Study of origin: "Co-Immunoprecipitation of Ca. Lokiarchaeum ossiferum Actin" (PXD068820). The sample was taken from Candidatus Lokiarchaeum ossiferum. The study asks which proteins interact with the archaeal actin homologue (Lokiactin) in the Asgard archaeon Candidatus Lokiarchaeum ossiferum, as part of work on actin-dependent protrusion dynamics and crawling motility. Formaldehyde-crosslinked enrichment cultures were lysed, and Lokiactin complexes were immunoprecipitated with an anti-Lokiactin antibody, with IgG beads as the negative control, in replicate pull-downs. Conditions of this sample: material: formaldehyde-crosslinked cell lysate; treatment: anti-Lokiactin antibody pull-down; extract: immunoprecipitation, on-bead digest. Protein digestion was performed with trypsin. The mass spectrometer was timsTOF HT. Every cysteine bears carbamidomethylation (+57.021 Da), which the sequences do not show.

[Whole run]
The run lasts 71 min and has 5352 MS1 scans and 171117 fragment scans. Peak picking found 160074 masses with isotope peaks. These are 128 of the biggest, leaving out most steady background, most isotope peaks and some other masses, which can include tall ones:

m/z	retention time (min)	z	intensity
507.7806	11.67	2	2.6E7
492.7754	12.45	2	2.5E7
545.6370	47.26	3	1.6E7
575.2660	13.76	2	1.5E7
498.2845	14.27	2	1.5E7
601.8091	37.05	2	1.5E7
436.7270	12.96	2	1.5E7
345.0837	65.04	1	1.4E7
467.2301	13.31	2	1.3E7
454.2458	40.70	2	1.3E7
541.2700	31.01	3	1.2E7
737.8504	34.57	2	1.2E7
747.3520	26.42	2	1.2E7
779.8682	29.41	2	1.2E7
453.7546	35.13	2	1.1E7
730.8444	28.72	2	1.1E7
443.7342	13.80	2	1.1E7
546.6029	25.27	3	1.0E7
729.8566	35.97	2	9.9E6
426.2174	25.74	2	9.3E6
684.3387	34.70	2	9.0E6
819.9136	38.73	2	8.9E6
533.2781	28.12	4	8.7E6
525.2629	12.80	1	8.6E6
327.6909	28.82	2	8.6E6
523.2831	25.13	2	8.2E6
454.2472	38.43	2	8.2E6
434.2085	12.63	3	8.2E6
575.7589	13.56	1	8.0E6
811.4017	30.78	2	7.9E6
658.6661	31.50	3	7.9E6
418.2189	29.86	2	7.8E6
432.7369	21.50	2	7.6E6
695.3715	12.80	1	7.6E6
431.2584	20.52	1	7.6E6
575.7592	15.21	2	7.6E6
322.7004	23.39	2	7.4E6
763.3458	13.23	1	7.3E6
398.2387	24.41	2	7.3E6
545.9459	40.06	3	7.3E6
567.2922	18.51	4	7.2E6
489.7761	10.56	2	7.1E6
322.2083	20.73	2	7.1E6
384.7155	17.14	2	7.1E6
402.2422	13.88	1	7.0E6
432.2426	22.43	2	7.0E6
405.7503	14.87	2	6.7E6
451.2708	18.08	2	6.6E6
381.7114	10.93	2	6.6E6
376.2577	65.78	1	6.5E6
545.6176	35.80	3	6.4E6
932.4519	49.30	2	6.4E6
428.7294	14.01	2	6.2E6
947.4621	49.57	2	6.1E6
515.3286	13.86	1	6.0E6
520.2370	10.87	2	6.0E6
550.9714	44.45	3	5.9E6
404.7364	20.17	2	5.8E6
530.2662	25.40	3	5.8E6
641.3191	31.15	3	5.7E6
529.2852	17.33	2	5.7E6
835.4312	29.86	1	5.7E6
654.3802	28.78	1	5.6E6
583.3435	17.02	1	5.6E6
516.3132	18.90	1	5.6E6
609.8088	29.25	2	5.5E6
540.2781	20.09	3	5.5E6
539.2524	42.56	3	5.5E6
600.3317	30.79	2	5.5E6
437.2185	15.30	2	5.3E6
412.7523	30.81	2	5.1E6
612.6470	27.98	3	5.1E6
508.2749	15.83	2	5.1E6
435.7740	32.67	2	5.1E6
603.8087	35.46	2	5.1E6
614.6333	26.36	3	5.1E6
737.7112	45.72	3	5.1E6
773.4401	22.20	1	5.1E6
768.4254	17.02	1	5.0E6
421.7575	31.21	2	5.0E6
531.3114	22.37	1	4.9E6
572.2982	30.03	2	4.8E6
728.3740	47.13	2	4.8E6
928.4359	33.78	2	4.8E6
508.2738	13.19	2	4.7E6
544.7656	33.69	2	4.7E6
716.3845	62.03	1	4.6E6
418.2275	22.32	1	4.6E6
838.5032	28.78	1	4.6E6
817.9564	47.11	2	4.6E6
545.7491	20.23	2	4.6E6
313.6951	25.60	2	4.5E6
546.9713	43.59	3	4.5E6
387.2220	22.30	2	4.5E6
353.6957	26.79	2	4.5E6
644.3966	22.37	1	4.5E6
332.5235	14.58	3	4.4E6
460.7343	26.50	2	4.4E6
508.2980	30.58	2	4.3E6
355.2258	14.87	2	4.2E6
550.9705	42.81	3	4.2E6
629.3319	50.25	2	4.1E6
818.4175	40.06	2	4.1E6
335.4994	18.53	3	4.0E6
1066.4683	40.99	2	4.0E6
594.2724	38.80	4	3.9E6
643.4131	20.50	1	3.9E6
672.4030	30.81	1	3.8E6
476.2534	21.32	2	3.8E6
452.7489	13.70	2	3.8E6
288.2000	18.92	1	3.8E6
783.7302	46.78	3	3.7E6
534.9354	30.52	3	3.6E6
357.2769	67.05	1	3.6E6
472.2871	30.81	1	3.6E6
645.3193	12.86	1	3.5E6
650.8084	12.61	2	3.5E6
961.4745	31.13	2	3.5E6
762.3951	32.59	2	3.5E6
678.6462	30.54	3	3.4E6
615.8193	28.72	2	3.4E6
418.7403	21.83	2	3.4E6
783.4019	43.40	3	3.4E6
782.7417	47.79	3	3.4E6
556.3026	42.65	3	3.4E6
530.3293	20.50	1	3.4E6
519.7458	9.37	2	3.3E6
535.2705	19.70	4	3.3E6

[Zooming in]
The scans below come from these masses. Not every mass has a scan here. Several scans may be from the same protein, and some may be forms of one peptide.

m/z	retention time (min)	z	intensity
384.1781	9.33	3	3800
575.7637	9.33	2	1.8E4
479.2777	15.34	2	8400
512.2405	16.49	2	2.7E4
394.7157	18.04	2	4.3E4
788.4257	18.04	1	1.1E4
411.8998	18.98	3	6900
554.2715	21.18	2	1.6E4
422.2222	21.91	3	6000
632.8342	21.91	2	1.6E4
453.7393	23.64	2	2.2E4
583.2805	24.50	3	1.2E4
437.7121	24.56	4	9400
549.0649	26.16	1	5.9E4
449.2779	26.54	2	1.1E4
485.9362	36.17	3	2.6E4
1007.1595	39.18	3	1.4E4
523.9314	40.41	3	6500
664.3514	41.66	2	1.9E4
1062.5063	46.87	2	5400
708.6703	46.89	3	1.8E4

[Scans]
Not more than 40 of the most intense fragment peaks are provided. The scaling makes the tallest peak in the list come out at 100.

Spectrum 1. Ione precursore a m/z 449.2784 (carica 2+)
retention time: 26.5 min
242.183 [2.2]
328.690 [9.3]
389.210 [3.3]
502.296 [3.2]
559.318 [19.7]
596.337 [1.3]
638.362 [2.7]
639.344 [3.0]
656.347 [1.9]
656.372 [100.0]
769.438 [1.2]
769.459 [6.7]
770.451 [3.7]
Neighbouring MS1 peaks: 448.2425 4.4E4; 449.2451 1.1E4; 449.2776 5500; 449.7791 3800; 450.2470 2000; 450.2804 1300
Rank 1: KIPGIVDR (confidence 99%)
Source protein: Transcription regulator TrmB N-terminal domain-containing protein (NEF87_001274, A0ABY6HQY6)
Explained peaks:
242.183 [2.2] [b2]
328.690 [9.3] [y6^2]
389.210 [3.3] [y3]
502.296 [3.2] [y4]
559.318 [19.7] [y5]
596.337 [1.3] [unknown]
638.362 [2.7] [y6-H2O]
639.344 [3.0] [y6-NH3]
656.347 [1.9] [unknown]
656.372 [100.0] [y6]
769.438 [1.2] [unknown]
769.459 [6.7] [y7]
770.451 [3.7] [unknown]

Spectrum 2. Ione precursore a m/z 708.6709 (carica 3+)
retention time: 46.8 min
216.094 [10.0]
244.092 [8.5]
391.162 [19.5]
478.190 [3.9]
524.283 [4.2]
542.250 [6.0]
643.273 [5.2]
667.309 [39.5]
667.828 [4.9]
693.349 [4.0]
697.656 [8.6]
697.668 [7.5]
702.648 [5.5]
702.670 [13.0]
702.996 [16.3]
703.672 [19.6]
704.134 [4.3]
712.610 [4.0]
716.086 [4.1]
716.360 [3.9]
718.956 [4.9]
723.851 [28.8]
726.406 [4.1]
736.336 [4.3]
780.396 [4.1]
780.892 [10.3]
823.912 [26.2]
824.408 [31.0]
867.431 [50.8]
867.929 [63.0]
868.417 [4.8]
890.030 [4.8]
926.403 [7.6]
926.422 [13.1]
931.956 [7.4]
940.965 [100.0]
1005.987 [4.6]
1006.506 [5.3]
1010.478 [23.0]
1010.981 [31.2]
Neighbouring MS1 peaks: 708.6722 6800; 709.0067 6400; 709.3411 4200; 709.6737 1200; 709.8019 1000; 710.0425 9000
Rank 1: NEFSSLLGNHVSNFDATSGK (confidence 90%)
Source protein: Transcription regulator TrmB N-terminal domain-containing protein (NEF87_001274, A0ABY6HQY6)
Explained peaks:
216.094 [10.0] [a2]
244.092 [8.5] [b2]
391.162 [19.5] [b3]
478.190 [3.9] [b4]
524.283 [4.2] [unknown]
542.250 [6.0] [unknown]
643.273 [5.2] [unknown]
667.309 [39.5] [y13^2]
667.828 [4.9] [unknown]
693.349 [4.0] [unknown]
697.656 [8.6] [unknown]
697.668 [7.5] [unknown]
702.648 [5.5] [unknown]
702.670 [13.0] [p-H2O^3]
702.996 [16.3] [p-NH3^3]
703.672 [19.6] [unknown]
704.134 [4.3] [unknown]
712.610 [4.0] [unknown]
716.086 [4.1] [unknown]
716.360 [3.9] [unknown]
718.956 [4.9] [unknown]
723.851 [28.8] [y14^2]
726.406 [4.1] [unknown]
736.336 [4.3] [unknown]
780.396 [4.1] [y15^2]
780.892 [10.3] [unknown]
823.912 [26.2] [y16^2]
824.408 [31.0] [y16^2 iso1]
867.431 [50.8] [y17^2]
867.929 [63.0] [y17^2 iso1]
868.417 [4.8] [unknown]
890.030 [4.8] [unknown]
926.403 [7.6] [unknown]
926.422 [13.1] [y9]
931.956 [7.4] [y18-H2O^2]
940.965 [100.0] [y18^2]
1005.987 [4.6] [unknown]
1006.506 [5.3] [unknown]
1010.478 [23.0] [unknown]
1010.981 [31.2] [unknown]

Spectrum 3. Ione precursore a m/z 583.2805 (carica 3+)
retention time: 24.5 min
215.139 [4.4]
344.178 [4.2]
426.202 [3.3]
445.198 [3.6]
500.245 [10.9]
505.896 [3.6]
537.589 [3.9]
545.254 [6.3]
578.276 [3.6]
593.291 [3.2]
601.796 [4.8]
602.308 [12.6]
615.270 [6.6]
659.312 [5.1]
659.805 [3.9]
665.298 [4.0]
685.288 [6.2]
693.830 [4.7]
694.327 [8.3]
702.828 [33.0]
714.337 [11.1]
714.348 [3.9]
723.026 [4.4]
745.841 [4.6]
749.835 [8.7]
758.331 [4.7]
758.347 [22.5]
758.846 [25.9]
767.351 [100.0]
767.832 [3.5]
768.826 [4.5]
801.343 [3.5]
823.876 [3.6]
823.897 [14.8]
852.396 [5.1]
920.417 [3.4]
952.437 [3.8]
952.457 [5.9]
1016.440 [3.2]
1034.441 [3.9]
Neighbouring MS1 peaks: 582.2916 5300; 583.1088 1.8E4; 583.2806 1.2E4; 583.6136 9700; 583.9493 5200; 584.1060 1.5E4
Rank 1: TLESDLHTHVDTHDK (confidence 99%)
Source protein: Transcription regulator TrmB N-terminal domain-containing protein (NEF87_001274, A0ABY6HQY6)
Explained peaks:
215.139 [4.4] [b2]
344.178 [4.2] [b3]
426.202 [3.3] [y7^2]
445.198 [3.6] [unknown]
500.245 [10.9] [y4]
505.896 [3.6] [unknown]
537.589 [3.9] [unknown]
545.254 [6.3] [y9^2]
578.276 [3.6] [unknown]
593.291 [3.2] [y10-NH3^2]
601.796 [4.8] [y10^2]
602.308 [12.6] [unknown]
615.270 [6.6] [y5]
659.312 [5.1] [b6]
659.805 [3.9] [unknown]
665.298 [4.0] [unknown]
685.288 [6.2] [unknown]
693.830 [4.7] [y12-H2O^2]
694.327 [8.3] [unknown]
702.828 [33.0] [y12^2]
714.337 [11.1] [y6]
714.348 [3.9] [unknown]
723.026 [4.4] [unknown]
745.841 [4.6] [unknown]
749.835 [8.7] [unknown]
758.331 [4.7] [unknown]
758.347 [22.5] [y13-H2O^2]
758.846 [25.9] [y13-NH3^2]
767.351 [100.0] [y13^2]
767.832 [3.5] [unknown]
768.826 [4.5] [unknown]
801.343 [3.5] [unknown]
823.876 [3.6] [unknown]
823.897 [14.8] [y14^2]
852.396 [5.1] [unknown]
920.417 [3.4] [unknown]
952.437 [3.8] [unknown]
952.457 [5.9] [y8]
1016.440 [3.2] [unknown]
1034.441 [3.9] [unknown]

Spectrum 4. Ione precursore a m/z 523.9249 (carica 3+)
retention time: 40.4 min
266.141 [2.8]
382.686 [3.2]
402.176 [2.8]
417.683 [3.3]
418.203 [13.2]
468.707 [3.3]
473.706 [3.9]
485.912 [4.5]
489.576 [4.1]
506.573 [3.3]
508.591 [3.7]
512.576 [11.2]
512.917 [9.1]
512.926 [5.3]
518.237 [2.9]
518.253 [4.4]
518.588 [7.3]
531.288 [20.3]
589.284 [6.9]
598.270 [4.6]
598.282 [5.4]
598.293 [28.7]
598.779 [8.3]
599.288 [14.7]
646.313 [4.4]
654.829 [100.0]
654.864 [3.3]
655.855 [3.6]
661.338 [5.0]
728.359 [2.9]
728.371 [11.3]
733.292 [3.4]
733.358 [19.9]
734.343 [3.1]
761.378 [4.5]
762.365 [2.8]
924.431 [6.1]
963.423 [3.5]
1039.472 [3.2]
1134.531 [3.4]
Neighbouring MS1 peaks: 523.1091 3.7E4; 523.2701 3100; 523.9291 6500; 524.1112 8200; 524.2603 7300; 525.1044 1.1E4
Rank 1: NFLDRYTEIQDR (confidence 99%)
Source protein: Transcription regulator TrmB N-terminal domain-containing protein (NEF87_001274, A0ABY6HQY6)
Explained peaks:
266.141 [2.8] [unknown]
382.686 [3.2] [unknown]
402.176 [2.8] [unknown]
417.683 [3.3] [unknown]
418.203 [13.2] [y3]
468.707 [3.3] [unknown]
473.706 [3.9] [unknown]
485.912 [4.5] [y11^3]
489.576 [4.1] [unknown]
506.573 [3.3] [unknown]
508.591 [3.7] [unknown]
512.576 [11.2] [unknown]
512.917 [9.1] [unknown]
512.926 [5.3] [unknown]
518.237 [2.9] [unknown]
518.253 [4.4] [p-NH3^3]
518.588 [7.3] [p-NH3^3 iso1]
531.288 [20.3] [y4]
589.284 [6.9] [y9-H2O^2]
598.270 [4.6] [unknown]
598.282 [5.4] [unknown]
598.293 [28.7] [y9^2]
598.779 [8.3] [unknown]
599.288 [14.7] [unknown]
646.313 [4.4] [y10-NH3^2]
654.829 [100.0] [y10^2]
654.864 [3.3] [unknown]
655.855 [3.6] [unknown]
661.338 [5.0] [unknown]
728.359 [2.9] [unknown]
728.371 [11.3] [y11^2]
733.292 [3.4] [unknown]
733.358 [19.9] [unknown]
734.343 [3.1] [unknown]
761.378 [4.5] [y6]
762.365 [2.8] [unknown]
924.431 [6.1] [y7]
963.423 [3.5] [unknown]
1039.472 [3.2] [b8]
1134.531 [3.4] [unknown]

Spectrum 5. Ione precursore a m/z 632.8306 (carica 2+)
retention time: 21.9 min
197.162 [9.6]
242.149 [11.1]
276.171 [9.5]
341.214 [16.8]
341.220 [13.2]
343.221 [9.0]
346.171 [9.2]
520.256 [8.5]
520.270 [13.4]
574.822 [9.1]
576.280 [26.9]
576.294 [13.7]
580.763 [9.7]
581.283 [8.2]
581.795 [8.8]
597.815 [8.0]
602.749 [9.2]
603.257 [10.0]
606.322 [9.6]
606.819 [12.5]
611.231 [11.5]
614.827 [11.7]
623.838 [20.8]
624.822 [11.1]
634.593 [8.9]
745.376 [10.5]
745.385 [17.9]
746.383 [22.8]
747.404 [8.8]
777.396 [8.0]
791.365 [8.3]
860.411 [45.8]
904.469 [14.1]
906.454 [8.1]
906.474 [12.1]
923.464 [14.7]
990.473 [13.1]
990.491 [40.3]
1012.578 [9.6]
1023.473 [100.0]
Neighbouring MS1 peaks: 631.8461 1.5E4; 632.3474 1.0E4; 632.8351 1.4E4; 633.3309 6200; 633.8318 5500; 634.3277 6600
Rank 1: LKYDGGIQDQK (confidence 99%)
Source protein: Transcription regulator TrmB N-terminal domain-containing protein (NEF87_001274, A0ABY6HQY6)
Explained peaks:
197.162 [9.6] [unknown]
242.149 [11.1] [unknown]
276.171 [9.5] [unknown]
341.214 [16.8] [unknown]
341.220 [13.2] [unknown]
343.221 [9.0] [unknown]
346.171 [9.2] [unknown]
520.256 [8.5] [unknown]
520.270 [13.4] [unknown]
574.822 [9.1] [unknown]
576.280 [26.9] [unknown]
576.294 [13.7] [y10^2]
580.763 [9.7] [unknown]
581.283 [8.2] [unknown]
581.795 [8.8] [unknown]
597.815 [8.0] [unknown]
602.749 [9.2] [unknown]
603.257 [10.0] [unknown]
606.322 [9.6] [unknown]
606.819 [12.5] [unknown]
611.231 [11.5] [unknown]
614.827 [11.7] [unknown]
623.838 [20.8] [unknown]
624.822 [11.1] [unknown]
634.593 [8.9] [unknown]
745.376 [10.5] [unknown]
745.385 [17.9] [y7]
746.383 [22.8] [unknown]
747.404 [8.8] [b7]
777.396 [8.0] [unknown]
791.365 [8.3] [unknown]
860.411 [45.8] [y8]
904.469 [14.1] [unknown]
906.454 [8.1] [unknown]
906.474 [12.1] [unknown]
923.464 [14.7] [unknown]
990.473 [13.1] [unknown]
990.491 [40.3] [b9]
1012.578 [9.6] [unknown]
1023.473 [100.0] [y9]

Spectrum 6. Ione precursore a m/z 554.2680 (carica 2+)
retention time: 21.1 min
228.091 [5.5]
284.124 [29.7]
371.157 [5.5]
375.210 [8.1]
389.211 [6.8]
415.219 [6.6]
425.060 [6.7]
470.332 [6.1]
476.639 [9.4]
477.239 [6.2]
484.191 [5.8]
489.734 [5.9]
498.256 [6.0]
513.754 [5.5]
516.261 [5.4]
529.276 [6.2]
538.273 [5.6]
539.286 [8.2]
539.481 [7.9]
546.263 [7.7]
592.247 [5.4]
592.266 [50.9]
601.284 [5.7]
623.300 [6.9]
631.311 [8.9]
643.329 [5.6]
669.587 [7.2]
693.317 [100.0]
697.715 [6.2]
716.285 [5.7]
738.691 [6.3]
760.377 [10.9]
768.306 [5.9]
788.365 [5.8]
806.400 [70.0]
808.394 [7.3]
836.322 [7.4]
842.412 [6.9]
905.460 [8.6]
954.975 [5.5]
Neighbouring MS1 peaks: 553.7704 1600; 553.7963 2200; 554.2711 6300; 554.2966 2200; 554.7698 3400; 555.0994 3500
Rank 1: DSVLTDQSSR (confidence 99%)
Source protein: Transcription regulator TrmB N-terminal domain-containing protein (NEF87_001274, A0ABY6HQY6)
Explained peaks:
228.091 [5.5] [unknown]
284.124 [29.7] [b3-H2O]
371.157 [5.5] [unknown]
375.210 [8.1] [unknown]
389.211 [6.8] [unknown]
415.219 [6.6] [b4]
425.060 [6.7] [unknown]
470.332 [6.1] [unknown]
476.639 [9.4] [unknown]
477.239 [6.2] [y4]
484.191 [5.8] [unknown]
489.734 [5.9] [unknown]
498.256 [6.0] [b5-H2O]
513.754 [5.5] [unknown]
516.261 [5.4] [b5]
529.276 [6.2] [unknown]
538.273 [5.6] [unknown]
539.286 [8.2] [unknown]
539.481 [7.9] [unknown]
546.263 [7.7] [unknown]
592.247 [5.4] [unknown]
592.266 [50.9] [y5]
601.284 [5.7] [unknown]
623.300 [6.9] [unknown]
631.311 [8.9] [unknown]
643.329 [5.6] [unknown]
669.587 [7.2] [unknown]
693.317 [100.0] [y6]
697.715 [6.2] [unknown]
716.285 [5.7] [unknown]
738.691 [6.3] [unknown]
760.377 [10.9] [unknown]
768.306 [5.9] [unknown]
788.365 [5.8] [unknown]
806.400 [70.0] [y7]
808.394 [7.3] [unknown]
836.322 [7.4] [unknown]
842.412 [6.9] [unknown]
905.460 [8.6] [y8]
954.975 [5.5] [unknown]

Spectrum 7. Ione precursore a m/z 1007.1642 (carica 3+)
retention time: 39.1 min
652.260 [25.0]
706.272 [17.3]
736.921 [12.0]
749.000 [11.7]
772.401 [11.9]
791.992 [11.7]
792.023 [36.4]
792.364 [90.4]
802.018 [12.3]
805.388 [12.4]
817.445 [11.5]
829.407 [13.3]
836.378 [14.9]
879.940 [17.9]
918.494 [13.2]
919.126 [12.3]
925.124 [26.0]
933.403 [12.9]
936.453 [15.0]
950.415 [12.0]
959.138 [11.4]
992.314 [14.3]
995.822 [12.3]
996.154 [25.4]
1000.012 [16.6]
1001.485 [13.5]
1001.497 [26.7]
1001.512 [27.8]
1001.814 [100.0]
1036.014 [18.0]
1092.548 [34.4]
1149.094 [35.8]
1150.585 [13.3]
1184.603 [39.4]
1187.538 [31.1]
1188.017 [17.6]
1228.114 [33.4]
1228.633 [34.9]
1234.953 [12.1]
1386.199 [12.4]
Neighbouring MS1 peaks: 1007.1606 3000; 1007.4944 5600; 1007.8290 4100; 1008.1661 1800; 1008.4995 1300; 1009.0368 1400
Rank 1: FTSDNSALNAQLTDTSAQHVTQTQALEK (confidence 90%)
Source protein: Transcription regulator TrmB N-terminal domain-containing protein (NEF87_001274, A0ABY6HQY6)
Explained peaks:
652.260 [25.0] [b6]
706.272 [17.3] [b7-NH3]
736.921 [12.0] [unknown]
749.000 [11.7] [unknown]
772.401 [11.9] [unknown]
791.992 [11.7] [unknown]
792.023 [36.4] [unknown]
792.364 [90.4] [unknown]
802.018 [12.3] [unknown]
805.388 [12.4] [unknown]
817.445 [11.5] [y7]
829.407 [13.3] [unknown]
836.378 [14.9] [b8]
879.940 [17.9] [unknown]
918.494 [13.2] [y8]
919.126 [12.3] [unknown]
925.124 [26.0] [unknown]
933.403 [12.9] [b9-NH3]
936.453 [15.0] [unknown]
950.415 [12.0] [b9]
959.138 [11.4] [unknown]
992.314 [14.3] [unknown]
995.822 [12.3] [unknown]
996.154 [25.4] [unknown]
1000.012 [16.6] [y18^2]
1001.485 [13.5] [p-NH3^3]
1001.497 [26.7] [unknown]
1001.512 [27.8] [unknown]
1001.814 [100.0] [unknown]
1036.014 [18.0] [unknown]
1092.548 [34.4] [y20^2]
1149.094 [35.8] [y21^2]
1150.585 [13.3] [unknown]
1184.603 [39.4] [y22^2]
1187.538 [31.1] [unknown]
1188.017 [17.6] [unknown]
1228.114 [33.4] [y23^2]
1228.633 [34.9] [unknown]
1234.953 [12.1] [unknown]
1386.199 [12.4] [y26^2]

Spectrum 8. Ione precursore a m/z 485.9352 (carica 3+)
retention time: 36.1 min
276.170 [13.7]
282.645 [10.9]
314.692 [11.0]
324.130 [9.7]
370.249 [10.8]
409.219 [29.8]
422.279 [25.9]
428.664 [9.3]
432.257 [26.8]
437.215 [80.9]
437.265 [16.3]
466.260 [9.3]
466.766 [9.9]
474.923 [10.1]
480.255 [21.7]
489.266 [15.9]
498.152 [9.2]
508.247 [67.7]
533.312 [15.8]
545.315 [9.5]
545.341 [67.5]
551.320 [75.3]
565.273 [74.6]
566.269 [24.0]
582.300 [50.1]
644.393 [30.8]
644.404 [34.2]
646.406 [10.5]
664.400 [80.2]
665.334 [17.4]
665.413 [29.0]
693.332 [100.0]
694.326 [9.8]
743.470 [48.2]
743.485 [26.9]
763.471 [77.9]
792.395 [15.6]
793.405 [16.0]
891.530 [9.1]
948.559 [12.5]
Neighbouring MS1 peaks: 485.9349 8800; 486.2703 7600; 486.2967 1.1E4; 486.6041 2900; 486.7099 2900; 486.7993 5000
Rank 1: HADLAGQVLEFKK (confidence 99%)
Source protein: Transcription regulator TrmB N-terminal domain-containing protein (NEF87_001274, A0ABY6HQY6)
Explained peaks:
276.170 [13.7] [internal FK]
282.645 [10.9] [unknown]
314.692 [11.0] [unknown]
324.130 [9.7] [b3]
370.249 [10.8] [unknown]
409.219 [29.8] [a4]
422.279 [25.9] [y3]
428.664 [9.3] [unknown]
432.257 [26.8] [unknown]
437.215 [80.9] [b4]
437.265 [16.3] [y7-H2O^2]
466.260 [9.3] [y8-NH3^2]
466.766 [9.9] [y8-NH3^2 iso1]
474.923 [10.1] [unknown]
480.255 [21.7] [p-NH3^3]
489.266 [15.9] [unknown]
498.152 [9.2] [unknown]
508.247 [67.7] [b5]
533.312 [15.8] [y4-H2O]
545.315 [9.5] [unknown]
545.341 [67.5] [unknown]
551.320 [75.3] [y4]
565.273 [74.6] [b6]
566.269 [24.0] [unknown]
582.300 [50.1] [b11-H2O^2]
644.393 [30.8] [unknown]
644.404 [34.2] [unknown]
646.406 [10.5] [unknown]
664.400 [80.2] [y5]
665.334 [17.4] [a7]
665.413 [29.0] [unknown]
693.332 [100.0] [b7]
694.326 [9.8] [unknown]
743.470 [48.2] [unknown]
743.485 [26.9] [unknown]
763.471 [77.9] [y6]
792.395 [15.6] [b8]
793.405 [16.0] [b8 iso1]
891.530 [9.1] [y7]
948.559 [12.5] [y8]

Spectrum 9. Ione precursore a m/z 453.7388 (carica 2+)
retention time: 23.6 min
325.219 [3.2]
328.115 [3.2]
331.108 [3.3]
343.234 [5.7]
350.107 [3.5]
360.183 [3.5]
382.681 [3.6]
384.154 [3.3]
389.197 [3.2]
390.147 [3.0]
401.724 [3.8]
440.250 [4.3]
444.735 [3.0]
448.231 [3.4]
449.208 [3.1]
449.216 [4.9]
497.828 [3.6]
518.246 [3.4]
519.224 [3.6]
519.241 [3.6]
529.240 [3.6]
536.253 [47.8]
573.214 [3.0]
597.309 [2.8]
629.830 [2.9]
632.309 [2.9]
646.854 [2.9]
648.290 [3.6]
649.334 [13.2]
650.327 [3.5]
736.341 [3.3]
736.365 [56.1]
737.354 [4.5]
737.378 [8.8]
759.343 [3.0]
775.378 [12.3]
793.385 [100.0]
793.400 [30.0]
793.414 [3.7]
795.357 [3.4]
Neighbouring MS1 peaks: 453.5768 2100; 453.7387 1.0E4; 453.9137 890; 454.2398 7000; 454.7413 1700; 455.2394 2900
Rank 1: IGSISGNMK (confidence 99%)
Source protein: Transcription regulator TrmB N-terminal domain-containing protein (NEF87_001274, A0ABY6HQY6)
Explained peaks:
325.219 [3.2] [unknown]
328.115 [3.2] [unknown]
331.108 [3.3] [unknown]
343.234 [5.7] [unknown]
350.107 [3.5] [unknown]
360.183 [3.5] [unknown]
382.681 [3.6] [unknown]
384.154 [3.3] [unknown]
389.197 [3.2] [unknown]
390.147 [3.0] [unknown]
401.724 [3.8] [unknown]
440.250 [4.3] [b5-H2O]
444.735 [3.0] [p-H2O^2]
448.231 [3.4] [unknown]
449.208 [3.1] [unknown]
449.216 [4.9] [y4]
497.828 [3.6] [unknown]
518.246 [3.4] [y5-H2O]
519.224 [3.6] [y5-NH3]
519.241 [3.6] [unknown]
529.240 [3.6] [unknown]
536.253 [47.8] [y5]
573.214 [3.0] [unknown]
597.309 [2.8] [unknown]
629.830 [2.9] [unknown]
632.309 [2.9] [y6-NH3]
646.854 [2.9] [unknown]
648.290 [3.6] [unknown]
649.334 [13.2] [y6]
650.327 [3.5] [unknown]
736.341 [3.3] [unknown]
736.365 [56.1] [y7]
737.354 [4.5] [unknown]
737.378 [8.8] [unknown]
759.343 [3.0] [unknown]
775.378 [12.3] [y8-H2O]
793.385 [100.0] [y8]
793.400 [30.0] [unknown]
793.414 [3.7] [unknown]
795.357 [3.4] [unknown]

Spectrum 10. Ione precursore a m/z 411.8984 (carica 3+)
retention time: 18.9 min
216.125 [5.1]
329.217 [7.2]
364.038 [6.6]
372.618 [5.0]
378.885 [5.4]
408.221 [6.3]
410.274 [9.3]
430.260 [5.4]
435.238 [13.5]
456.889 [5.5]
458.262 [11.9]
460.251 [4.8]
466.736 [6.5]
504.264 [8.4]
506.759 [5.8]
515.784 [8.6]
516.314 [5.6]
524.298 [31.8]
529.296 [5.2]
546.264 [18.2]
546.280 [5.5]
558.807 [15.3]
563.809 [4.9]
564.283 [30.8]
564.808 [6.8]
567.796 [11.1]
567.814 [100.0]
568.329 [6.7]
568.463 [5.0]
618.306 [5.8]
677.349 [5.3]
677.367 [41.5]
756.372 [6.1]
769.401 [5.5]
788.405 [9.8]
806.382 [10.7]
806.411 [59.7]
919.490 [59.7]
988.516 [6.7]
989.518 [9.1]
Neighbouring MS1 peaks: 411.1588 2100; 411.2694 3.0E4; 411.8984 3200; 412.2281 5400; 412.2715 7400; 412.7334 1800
Rank 1: VSKLEIECKK (confidence 99%)
Source protein: Transcription regulator TrmB N-terminal domain-containing protein (NEF87_001274, A0ABY6HQY6)
Explained peaks:
216.125 [5.1] [unknown]
329.217 [7.2] [internal SKL]
364.038 [6.6] [unknown]
372.618 [5.0] [unknown]
378.885 [5.4] [unknown]
408.221 [6.3] [unknown]
410.274 [9.3] [b4-H2O]
430.260 [5.4] [unknown]
435.238 [13.5] [y3]
456.889 [5.5] [unknown]
458.262 [11.9] [internal SKLE]
460.251 [4.8] [y7^2]
466.736 [6.5] [unknown]
504.264 [8.4] [unknown]
506.759 [5.8] [unknown]
515.784 [8.6] [y8-NH3^2]
516.314 [5.6] [unknown]
524.298 [31.8] [y8^2]
529.296 [5.2] [unknown]
546.264 [18.2] [unknown]
546.280 [5.5] [unknown]
558.807 [15.3] [y9-H2O^2]
563.809 [4.9] [unknown]
564.283 [30.8] [y4]
564.808 [6.8] [unknown]
567.796 [11.1] [unknown]
567.814 [100.0] [y9^2]
568.329 [6.7] [unknown]
568.463 [5.0] [unknown]
618.306 [5.8] [unknown]
677.349 [5.3] [unknown]
677.367 [41.5] [y5]
756.372 [6.1] [unknown]
769.401 [5.5] [unknown]
788.405 [9.8] [y6-H2O]
806.382 [10.7] [unknown]
806.411 [59.7] [y6]
919.490 [59.7] [y7]
988.516 [6.7] [unknown]
989.518 [9.1] [unknown]

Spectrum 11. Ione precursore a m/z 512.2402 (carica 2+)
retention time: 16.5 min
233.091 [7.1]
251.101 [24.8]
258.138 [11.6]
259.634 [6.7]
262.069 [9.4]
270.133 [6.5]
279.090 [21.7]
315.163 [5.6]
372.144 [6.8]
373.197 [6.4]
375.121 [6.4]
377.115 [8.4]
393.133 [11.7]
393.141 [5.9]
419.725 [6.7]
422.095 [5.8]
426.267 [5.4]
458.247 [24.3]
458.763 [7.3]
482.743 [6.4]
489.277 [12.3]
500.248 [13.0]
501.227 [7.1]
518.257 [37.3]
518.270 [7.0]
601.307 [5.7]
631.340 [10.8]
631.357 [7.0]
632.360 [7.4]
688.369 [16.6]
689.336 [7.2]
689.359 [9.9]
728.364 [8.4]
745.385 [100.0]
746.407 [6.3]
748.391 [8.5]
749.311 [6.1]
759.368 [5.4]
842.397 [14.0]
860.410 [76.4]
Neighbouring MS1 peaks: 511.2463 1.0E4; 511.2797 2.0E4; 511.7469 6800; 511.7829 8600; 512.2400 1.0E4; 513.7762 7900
Compared with scan 5, the neutral mass is about 241.18 Da lighter. The peaks in common include scan 5's y7 and y8. Moved by the same mass: scan 5's b9 to 749.311 (b7 here).
Rank 1: YDGGIQDQK (confidence 99%)
Source protein: Transcription regulator TrmB N-terminal domain-containing protein (NEF87_001274, A0ABY6HQY6)
Explained peaks:
233.091 [7.1] [unknown]
251.101 [24.8] [a2]
258.138 [11.6] [unknown]
259.634 [6.7] [y4^2]
262.069 [9.4] [unknown]
270.133 [6.5] [unknown]
279.090 [21.7] [unknown]
315.163 [5.6] [unknown]
372.144 [6.8] [unknown]
373.197 [6.4] [y7^2]
375.121 [6.4] [unknown]
377.115 [8.4] [unknown]
393.133 [11.7] [unknown]
393.141 [5.9] [b4]
419.725 [6.7] [unknown]
422.095 [5.8] [unknown]
426.267 [5.4] [unknown]
458.247 [24.3] [unknown]
458.763 [7.3] [unknown]
482.743 [6.4] [unknown]
489.277 [12.3] [unknown]
500.248 [13.0] [y4-H2O]
501.227 [7.1] [y4-NH3]
518.257 [37.3] [y4]
518.270 [7.0] [unknown]
601.307 [5.7] [unknown]
631.340 [10.8] [y5]
631.357 [7.0] [unknown]
632.360 [7.4] [unknown]
688.369 [16.6] [y6]
689.336 [7.2] [unknown]
689.359 [9.9] [unknown]
728.364 [8.4] [y7-NH3]
745.385 [100.0] [y7]
746.407 [6.3] [unknown]
748.391 [8.5] [unknown]
749.311 [6.1] [b7]
759.368 [5.4] [unknown]
842.397 [14.0] [y8-H2O]
860.410 [76.4] [y8]

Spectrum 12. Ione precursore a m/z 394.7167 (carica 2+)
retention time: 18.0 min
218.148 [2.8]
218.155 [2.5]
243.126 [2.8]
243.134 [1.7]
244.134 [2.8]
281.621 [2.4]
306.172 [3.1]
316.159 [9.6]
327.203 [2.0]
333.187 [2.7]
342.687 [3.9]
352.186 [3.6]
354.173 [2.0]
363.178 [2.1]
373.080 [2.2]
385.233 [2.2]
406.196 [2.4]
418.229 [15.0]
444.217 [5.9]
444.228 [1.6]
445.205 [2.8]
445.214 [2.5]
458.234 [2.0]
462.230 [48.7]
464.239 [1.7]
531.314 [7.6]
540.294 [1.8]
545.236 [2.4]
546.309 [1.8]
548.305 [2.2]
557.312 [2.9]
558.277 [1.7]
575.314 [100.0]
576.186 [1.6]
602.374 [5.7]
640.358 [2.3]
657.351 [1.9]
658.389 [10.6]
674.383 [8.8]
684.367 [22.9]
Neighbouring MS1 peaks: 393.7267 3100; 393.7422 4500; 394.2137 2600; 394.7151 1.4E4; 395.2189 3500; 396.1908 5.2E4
Rank 1: NVIESAR (confidence 95%)
Source protein: Transcription regulator TrmB N-terminal domain-containing protein (NEF87_001274, A0ABY6HQY6)
Explained peaks:
218.148 [2.8] [unknown]
218.155 [2.5] [unknown]
243.126 [2.8] [unknown]
243.134 [1.7] [internal IE]
244.134 [2.8] [unknown]
281.621 [2.4] [unknown]
306.172 [3.1] [unknown]
316.159 [9.6] [y3-NH3]
327.203 [2.0] [b3]
333.187 [2.7] [y3]
342.687 [3.9] [unknown]
352.186 [3.6] [unknown]
354.173 [2.0] [unknown]
363.178 [2.1] [unknown]
373.080 [2.2] [unknown]
385.233 [2.2] [unknown]
406.196 [2.4] [unknown]
418.229 [15.0] [unknown]
444.217 [5.9] [y4-H2O]
444.228 [1.6] [unknown]
445.205 [2.8] [y4-NH3]
445.214 [2.5] [unknown]
458.234 [2.0] [unknown]
462.230 [48.7] [y4]
464.239 [1.7] [unknown]
531.314 [7.6] [unknown]
540.294 [1.8] [unknown]
545.236 [2.4] [unknown]
546.309 [1.8] [unknown]
548.305 [2.2] [unknown]
557.312 [2.9] [unknown]
558.277 [1.7] [unknown]
575.314 [100.0] [y5]
576.186 [1.6] [unknown]
602.374 [5.7] [unknown]
640.358 [2.3] [unknown]
657.351 [1.9] [y6-NH3]
658.389 [10.6] [unknown]
674.383 [8.8] [y6]
684.367 [22.9] [unknown]

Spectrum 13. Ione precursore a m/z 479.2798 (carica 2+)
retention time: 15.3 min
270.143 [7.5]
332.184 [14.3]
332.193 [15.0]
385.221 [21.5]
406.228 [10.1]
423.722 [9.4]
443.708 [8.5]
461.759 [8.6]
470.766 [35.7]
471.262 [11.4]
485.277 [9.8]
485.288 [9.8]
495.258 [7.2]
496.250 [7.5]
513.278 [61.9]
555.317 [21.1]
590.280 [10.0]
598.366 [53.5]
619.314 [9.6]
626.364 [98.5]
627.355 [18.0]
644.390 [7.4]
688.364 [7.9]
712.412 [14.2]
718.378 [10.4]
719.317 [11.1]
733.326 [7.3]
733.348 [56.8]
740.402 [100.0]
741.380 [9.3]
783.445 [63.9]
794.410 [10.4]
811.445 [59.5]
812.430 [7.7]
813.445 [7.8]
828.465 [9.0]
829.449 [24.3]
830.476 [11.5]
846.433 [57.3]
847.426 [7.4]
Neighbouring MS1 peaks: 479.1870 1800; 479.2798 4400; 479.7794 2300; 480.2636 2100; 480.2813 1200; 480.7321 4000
Rank 1: LRDQINAK (confidence 99%)
Source protein: Transcription regulator TrmB N-terminal domain-containing protein (NEF87_001274, A0ABY6HQY6)
Explained peaks:
270.143 [7.5] [unknown]
332.184 [14.3] [unknown]
332.193 [15.0] [y3]
385.221 [21.5] [b3]
406.228 [10.1] [b7^2]
423.722 [9.4] [unknown]
443.708 [8.5] [unknown]
461.759 [8.6] [unknown]
470.766 [35.7] [p-NH3^2]
471.262 [11.4] [unknown]
485.277 [9.8] [unknown]
485.288 [9.8] [a4]
495.258 [7.2] [unknown]
496.250 [7.5] [b4-NH3]
513.278 [61.9] [b4]
555.317 [21.1] [unknown]
590.280 [10.0] [unknown]
598.366 [53.5] [a5]
619.314 [9.6] [unknown]
626.364 [98.5] [b5]
627.355 [18.0] [unknown]
644.390 [7.4] [unknown]
688.364 [7.9] [y6]
712.412 [14.2] [a6]
718.378 [10.4] [unknown]
719.317 [11.1] [unknown]
733.326 [7.3] [unknown]
733.348 [56.8] [unknown]
740.402 [100.0] [b6]
741.380 [9.3] [unknown]
783.445 [63.9] [a7]
794.410 [10.4] [b7-NH3]
811.445 [59.5] [b7]
812.430 [7.7] [unknown]
813.445 [7.8] [unknown]
828.465 [9.0] [unknown]
829.449 [24.3] [unknown]
830.476 [11.5] [unknown]
846.433 [57.3] [unknown]
847.426 [7.4] [unknown]

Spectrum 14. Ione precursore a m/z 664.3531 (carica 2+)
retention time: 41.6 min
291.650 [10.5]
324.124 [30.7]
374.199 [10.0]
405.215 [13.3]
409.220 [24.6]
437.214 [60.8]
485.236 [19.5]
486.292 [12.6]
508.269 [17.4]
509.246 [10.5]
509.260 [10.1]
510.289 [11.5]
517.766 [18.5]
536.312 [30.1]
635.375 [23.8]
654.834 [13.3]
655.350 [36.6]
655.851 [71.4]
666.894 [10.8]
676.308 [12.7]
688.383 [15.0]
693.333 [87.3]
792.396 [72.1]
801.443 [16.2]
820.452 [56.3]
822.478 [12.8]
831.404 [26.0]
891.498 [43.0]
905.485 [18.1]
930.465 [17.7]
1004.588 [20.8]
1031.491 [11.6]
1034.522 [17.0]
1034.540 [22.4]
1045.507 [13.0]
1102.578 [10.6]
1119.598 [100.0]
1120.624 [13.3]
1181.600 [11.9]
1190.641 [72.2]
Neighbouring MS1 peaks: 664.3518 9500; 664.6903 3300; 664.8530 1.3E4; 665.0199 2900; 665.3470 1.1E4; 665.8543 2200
Relative to scan 8, the neutral mass is about 128.09 Da lighter. Recurring here: that scan's b3, b4, b7 and b8. Shifted by that mass: that scan's y5 to 536.312 (y4 here), y6 to 635.375 (y5 here), y8 to 820.452 (y7 here).
Rank 1: HADLAGQVLEFK (confidence 99%)
Source protein: Transcription regulator TrmB N-terminal domain-containing protein (NEF87_001274, A0ABY6HQY6)
Explained peaks:
291.650 [10.5] [unknown]
324.124 [30.7] [b3]
374.199 [10.0] [unknown]
405.215 [13.3] [y3-H2O]
409.220 [24.6] [a4]
437.214 [60.8] [b4]
485.236 [19.5] [unknown]
486.292 [12.6] [unknown]
508.269 [17.4] [unknown]
509.246 [10.5] [unknown]
509.260 [10.1] [b10-NH3^2]
510.289 [11.5] [unknown]
517.766 [18.5] [b10^2]
536.312 [30.1] [y4]
635.375 [23.8] [y5]
654.834 [13.3] [unknown]
655.350 [36.6] [p-H2O^2]
655.851 [71.4] [p-NH3^2]
666.894 [10.8] [unknown]
676.308 [12.7] [b7-NH3]
688.383 [15.0] [unknown]
693.333 [87.3] [b7]
792.396 [72.1] [b8]
801.443 [16.2] [unknown]
820.452 [56.3] [y7]
822.478 [12.8] [unknown]
831.404 [26.0] [unknown]
891.498 [43.0] [y8]
905.485 [18.1] [b9]
930.465 [17.7] [unknown]
1004.588 [20.8] [y9]
1031.491 [11.6] [unknown]
1034.522 [17.0] [b10]
1034.540 [22.4] [unknown]
1045.507 [13.0] [unknown]
1102.578 [10.6] [y10-NH3]
1119.598 [100.0] [y10]
1120.624 [13.3] [unknown]
1181.600 [11.9] [b11]
1190.641 [72.2] [y11]

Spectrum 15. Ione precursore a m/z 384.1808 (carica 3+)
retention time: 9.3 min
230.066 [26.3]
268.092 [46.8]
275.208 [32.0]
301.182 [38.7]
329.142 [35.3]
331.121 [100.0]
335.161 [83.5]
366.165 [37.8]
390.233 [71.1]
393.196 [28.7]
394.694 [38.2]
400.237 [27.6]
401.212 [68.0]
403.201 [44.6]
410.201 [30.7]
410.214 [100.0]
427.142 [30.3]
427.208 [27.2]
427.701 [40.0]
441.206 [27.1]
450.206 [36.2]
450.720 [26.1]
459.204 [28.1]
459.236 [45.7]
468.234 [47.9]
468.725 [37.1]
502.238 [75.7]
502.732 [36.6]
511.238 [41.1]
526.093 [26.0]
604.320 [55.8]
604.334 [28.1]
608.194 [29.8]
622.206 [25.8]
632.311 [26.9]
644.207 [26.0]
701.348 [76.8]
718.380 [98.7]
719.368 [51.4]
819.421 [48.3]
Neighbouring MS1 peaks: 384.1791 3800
Rank 1: ESDTNDVDKK (confidence 99%)
Source protein: Transcription regulator TrmB N-terminal domain-containing protein (NEF87_001274, A0ABY6HQY6)
Explained peaks:
230.066 [26.3] [unknown]
268.092 [46.8] [unknown]
275.208 [32.0] [y2]
301.182 [38.7] [unknown]
329.142 [35.3] [unknown]
331.121 [100.0] [unknown]
335.161 [83.5] [unknown]
366.165 [37.8] [unknown]
390.233 [71.1] [y3]
393.196 [28.7] [unknown]
394.694 [38.2] [unknown]
400.237 [27.6] [unknown]
401.212 [68.0] [y7-H2O^2]
403.201 [44.6] [unknown]
410.201 [30.7] [unknown]
410.214 [100.0] [y7^2]
427.142 [30.3] [unknown]
427.208 [27.2] [unknown]
427.701 [40.0] [unknown]
441.206 [27.1] [unknown]
450.206 [36.2] [unknown]
450.720 [26.1] [unknown]
459.204 [28.1] [unknown]
459.236 [45.7] [unknown]
468.234 [47.9] [unknown]
468.725 [37.1] [unknown]
502.238 [75.7] [y9-H2O^2]
502.732 [36.6] [y9-NH3^2]
511.238 [41.1] [y9^2]
526.093 [26.0] [unknown]
604.320 [55.8] [unknown]
604.334 [28.1] [y5]
608.194 [29.8] [unknown]
622.206 [25.8] [unknown]
632.311 [26.9] [unknown]
644.207 [26.0] [b6-H2O]
701.348 [76.8] [y6-NH3]
718.380 [98.7] [y6]
719.368 [51.4] [unknown]
819.421 [48.3] [y7]

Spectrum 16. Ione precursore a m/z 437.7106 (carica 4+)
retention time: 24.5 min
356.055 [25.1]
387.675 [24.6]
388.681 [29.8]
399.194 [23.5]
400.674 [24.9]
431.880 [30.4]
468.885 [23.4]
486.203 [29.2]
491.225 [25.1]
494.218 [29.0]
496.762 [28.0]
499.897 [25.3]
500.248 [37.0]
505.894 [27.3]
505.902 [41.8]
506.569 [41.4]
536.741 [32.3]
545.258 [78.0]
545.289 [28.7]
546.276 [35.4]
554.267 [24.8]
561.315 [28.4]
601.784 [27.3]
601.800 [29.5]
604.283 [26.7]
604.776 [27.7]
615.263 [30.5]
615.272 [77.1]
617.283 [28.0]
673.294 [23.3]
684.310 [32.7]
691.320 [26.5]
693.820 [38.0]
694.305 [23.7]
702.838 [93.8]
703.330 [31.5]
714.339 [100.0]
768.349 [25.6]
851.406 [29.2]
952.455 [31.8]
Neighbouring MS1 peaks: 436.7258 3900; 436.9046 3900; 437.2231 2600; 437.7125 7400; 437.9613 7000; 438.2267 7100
Same neutral mass as scan 3, in a different charge state and at about the same time. Recurring here: that scan's y4, y5, y6, y8, y9^2, y10^2 and y12^2.
Rank 1: TLESDLHTHVDTHDK (confidence 99%)
Source protein: Transcription regulator TrmB N-terminal domain-containing protein (NEF87_001274, A0ABY6HQY6)
Explained peaks:
356.055 [25.1] [unknown]
387.675 [24.6] [unknown]
388.681 [29.8] [unknown]
399.194 [23.5] [y3]
400.674 [24.9] [unknown]
431.880 [30.4] [unknown]
468.885 [23.4] [y12^3]
486.203 [29.2] [unknown]
491.225 [25.1] [unknown]
494.218 [29.0] [unknown]
496.762 [28.0] [unknown]
499.897 [25.3] [unknown]
500.248 [37.0] [y4]
505.894 [27.3] [unknown]
505.902 [41.8] [unknown]
506.569 [41.4] [unknown]
536.741 [32.3] [y9-NH3^2]
545.258 [78.0] [y9^2]
545.289 [28.7] [unknown]
546.276 [35.4] [unknown]
554.267 [24.8] [unknown]
561.315 [28.4] [unknown]
601.784 [27.3] [unknown]
601.800 [29.5] [y10^2]
604.283 [26.7] [unknown]
604.776 [27.7] [unknown]
615.263 [30.5] [unknown]
615.272 [77.1] [y5]
617.283 [28.0] [unknown]
673.294 [23.3] [unknown]
684.310 [32.7] [unknown]
691.320 [26.5] [unknown]
693.820 [38.0] [y12-H2O^2]
694.305 [23.7] [y12-NH3^2]
702.838 [93.8] [y12^2]
703.330 [31.5] [unknown]
714.339 [100.0] [y6]
768.349 [25.6] [unknown]
851.406 [29.2] [y7]
952.455 [31.8] [y8]

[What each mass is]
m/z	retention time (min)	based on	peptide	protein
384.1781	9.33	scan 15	ESDTNDVDKK	Transcription regulator TrmB N-terminal domain-containing protein (A0ABY6HQY6)
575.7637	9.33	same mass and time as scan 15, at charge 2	ESDTNDVDKK	Transcription regulator TrmB N-terminal domain-containing protein (A0ABY6HQY6)
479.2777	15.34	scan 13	LRDQINAK	Transcription regulator TrmB N-terminal domain-containing protein (A0ABY6HQY6)
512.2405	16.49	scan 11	YDGGIQDQK	Transcription regulator TrmB N-terminal domain-containing protein (A0ABY6HQY6)
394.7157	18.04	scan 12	NVIESAR	Transcription regulator TrmB N-terminal domain-containing protein (A0ABY6HQY6)
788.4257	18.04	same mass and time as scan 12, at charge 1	NVIESAR	Transcription regulator TrmB N-terminal domain-containing protein (A0ABY6HQY6)
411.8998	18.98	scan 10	VSKLEIECKK	Transcription regulator TrmB N-terminal domain-containing protein (A0ABY6HQY6)
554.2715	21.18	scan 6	DSVLTDQSSR	Transcription regulator TrmB N-terminal domain-containing protein (A0ABY6HQY6)
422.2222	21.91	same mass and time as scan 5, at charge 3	LKYDGGIQDQK	Transcription regulator TrmB N-terminal domain-containing protein (A0ABY6HQY6)
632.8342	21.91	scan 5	LKYDGGIQDQK	Transcription regulator TrmB N-terminal domain-containing protein (A0ABY6HQY6)
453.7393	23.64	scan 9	IGSISGNMK	Transcription regulator TrmB N-terminal domain-containing protein (A0ABY6HQY6)
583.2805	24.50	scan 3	TLESDLHTHVDTHDK	Transcription regulator TrmB N-terminal domain-containing protein (A0ABY6HQY6)
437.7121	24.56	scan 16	TLESDLHTHVDTHDK	Transcription regulator TrmB N-terminal domain-containing protein (A0ABY6HQY6)
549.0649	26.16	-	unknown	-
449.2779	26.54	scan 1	KIPGIVDR	Transcription regulator TrmB N-terminal domain-containing protein (A0ABY6HQY6)
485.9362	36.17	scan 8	HADLAGQVLEFKK	Transcription regulator TrmB N-terminal domain-containing protein (A0ABY6HQY6)
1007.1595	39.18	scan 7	FTSDNSALNAQLTDTSAQHVTQTQALEK	Transcription regulator TrmB N-terminal domain-containing protein (A0ABY6HQY6)
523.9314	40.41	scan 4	NFLDRYTEIQDR	Transcription regulator TrmB N-terminal domain-containing protein (A0ABY6HQY6)
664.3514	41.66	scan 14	HADLAGQVLEFK	Transcription regulator TrmB N-terminal domain-containing protein (A0ABY6HQY6)
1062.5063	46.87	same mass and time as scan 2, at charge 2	NEFSSLLGNHVSNFDATSGK	Transcription regulator TrmB N-terminal domain-containing protein (A0ABY6HQY6)
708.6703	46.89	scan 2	NEFSSLLGNHVSNFDATSGK	Transcription regulator TrmB N-terminal domain-containing protein (A0ABY6HQY6)

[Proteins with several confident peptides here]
- Scans 1, 2, 3, 4, 5, 6, 7, 8, 9, 10, 11, 12, 13, 14, 15 and 16: 15 peptides of Transcription regulator TrmB N-terminal domain-containing protein (NEF87_001274, A0ABY6HQY6). These scans cover residues 65-72, 99-108, 137-153, 250-264, 288-315, 337-347, 365-374, 414-441, 446-458 and 498-518 of its 1050 residues.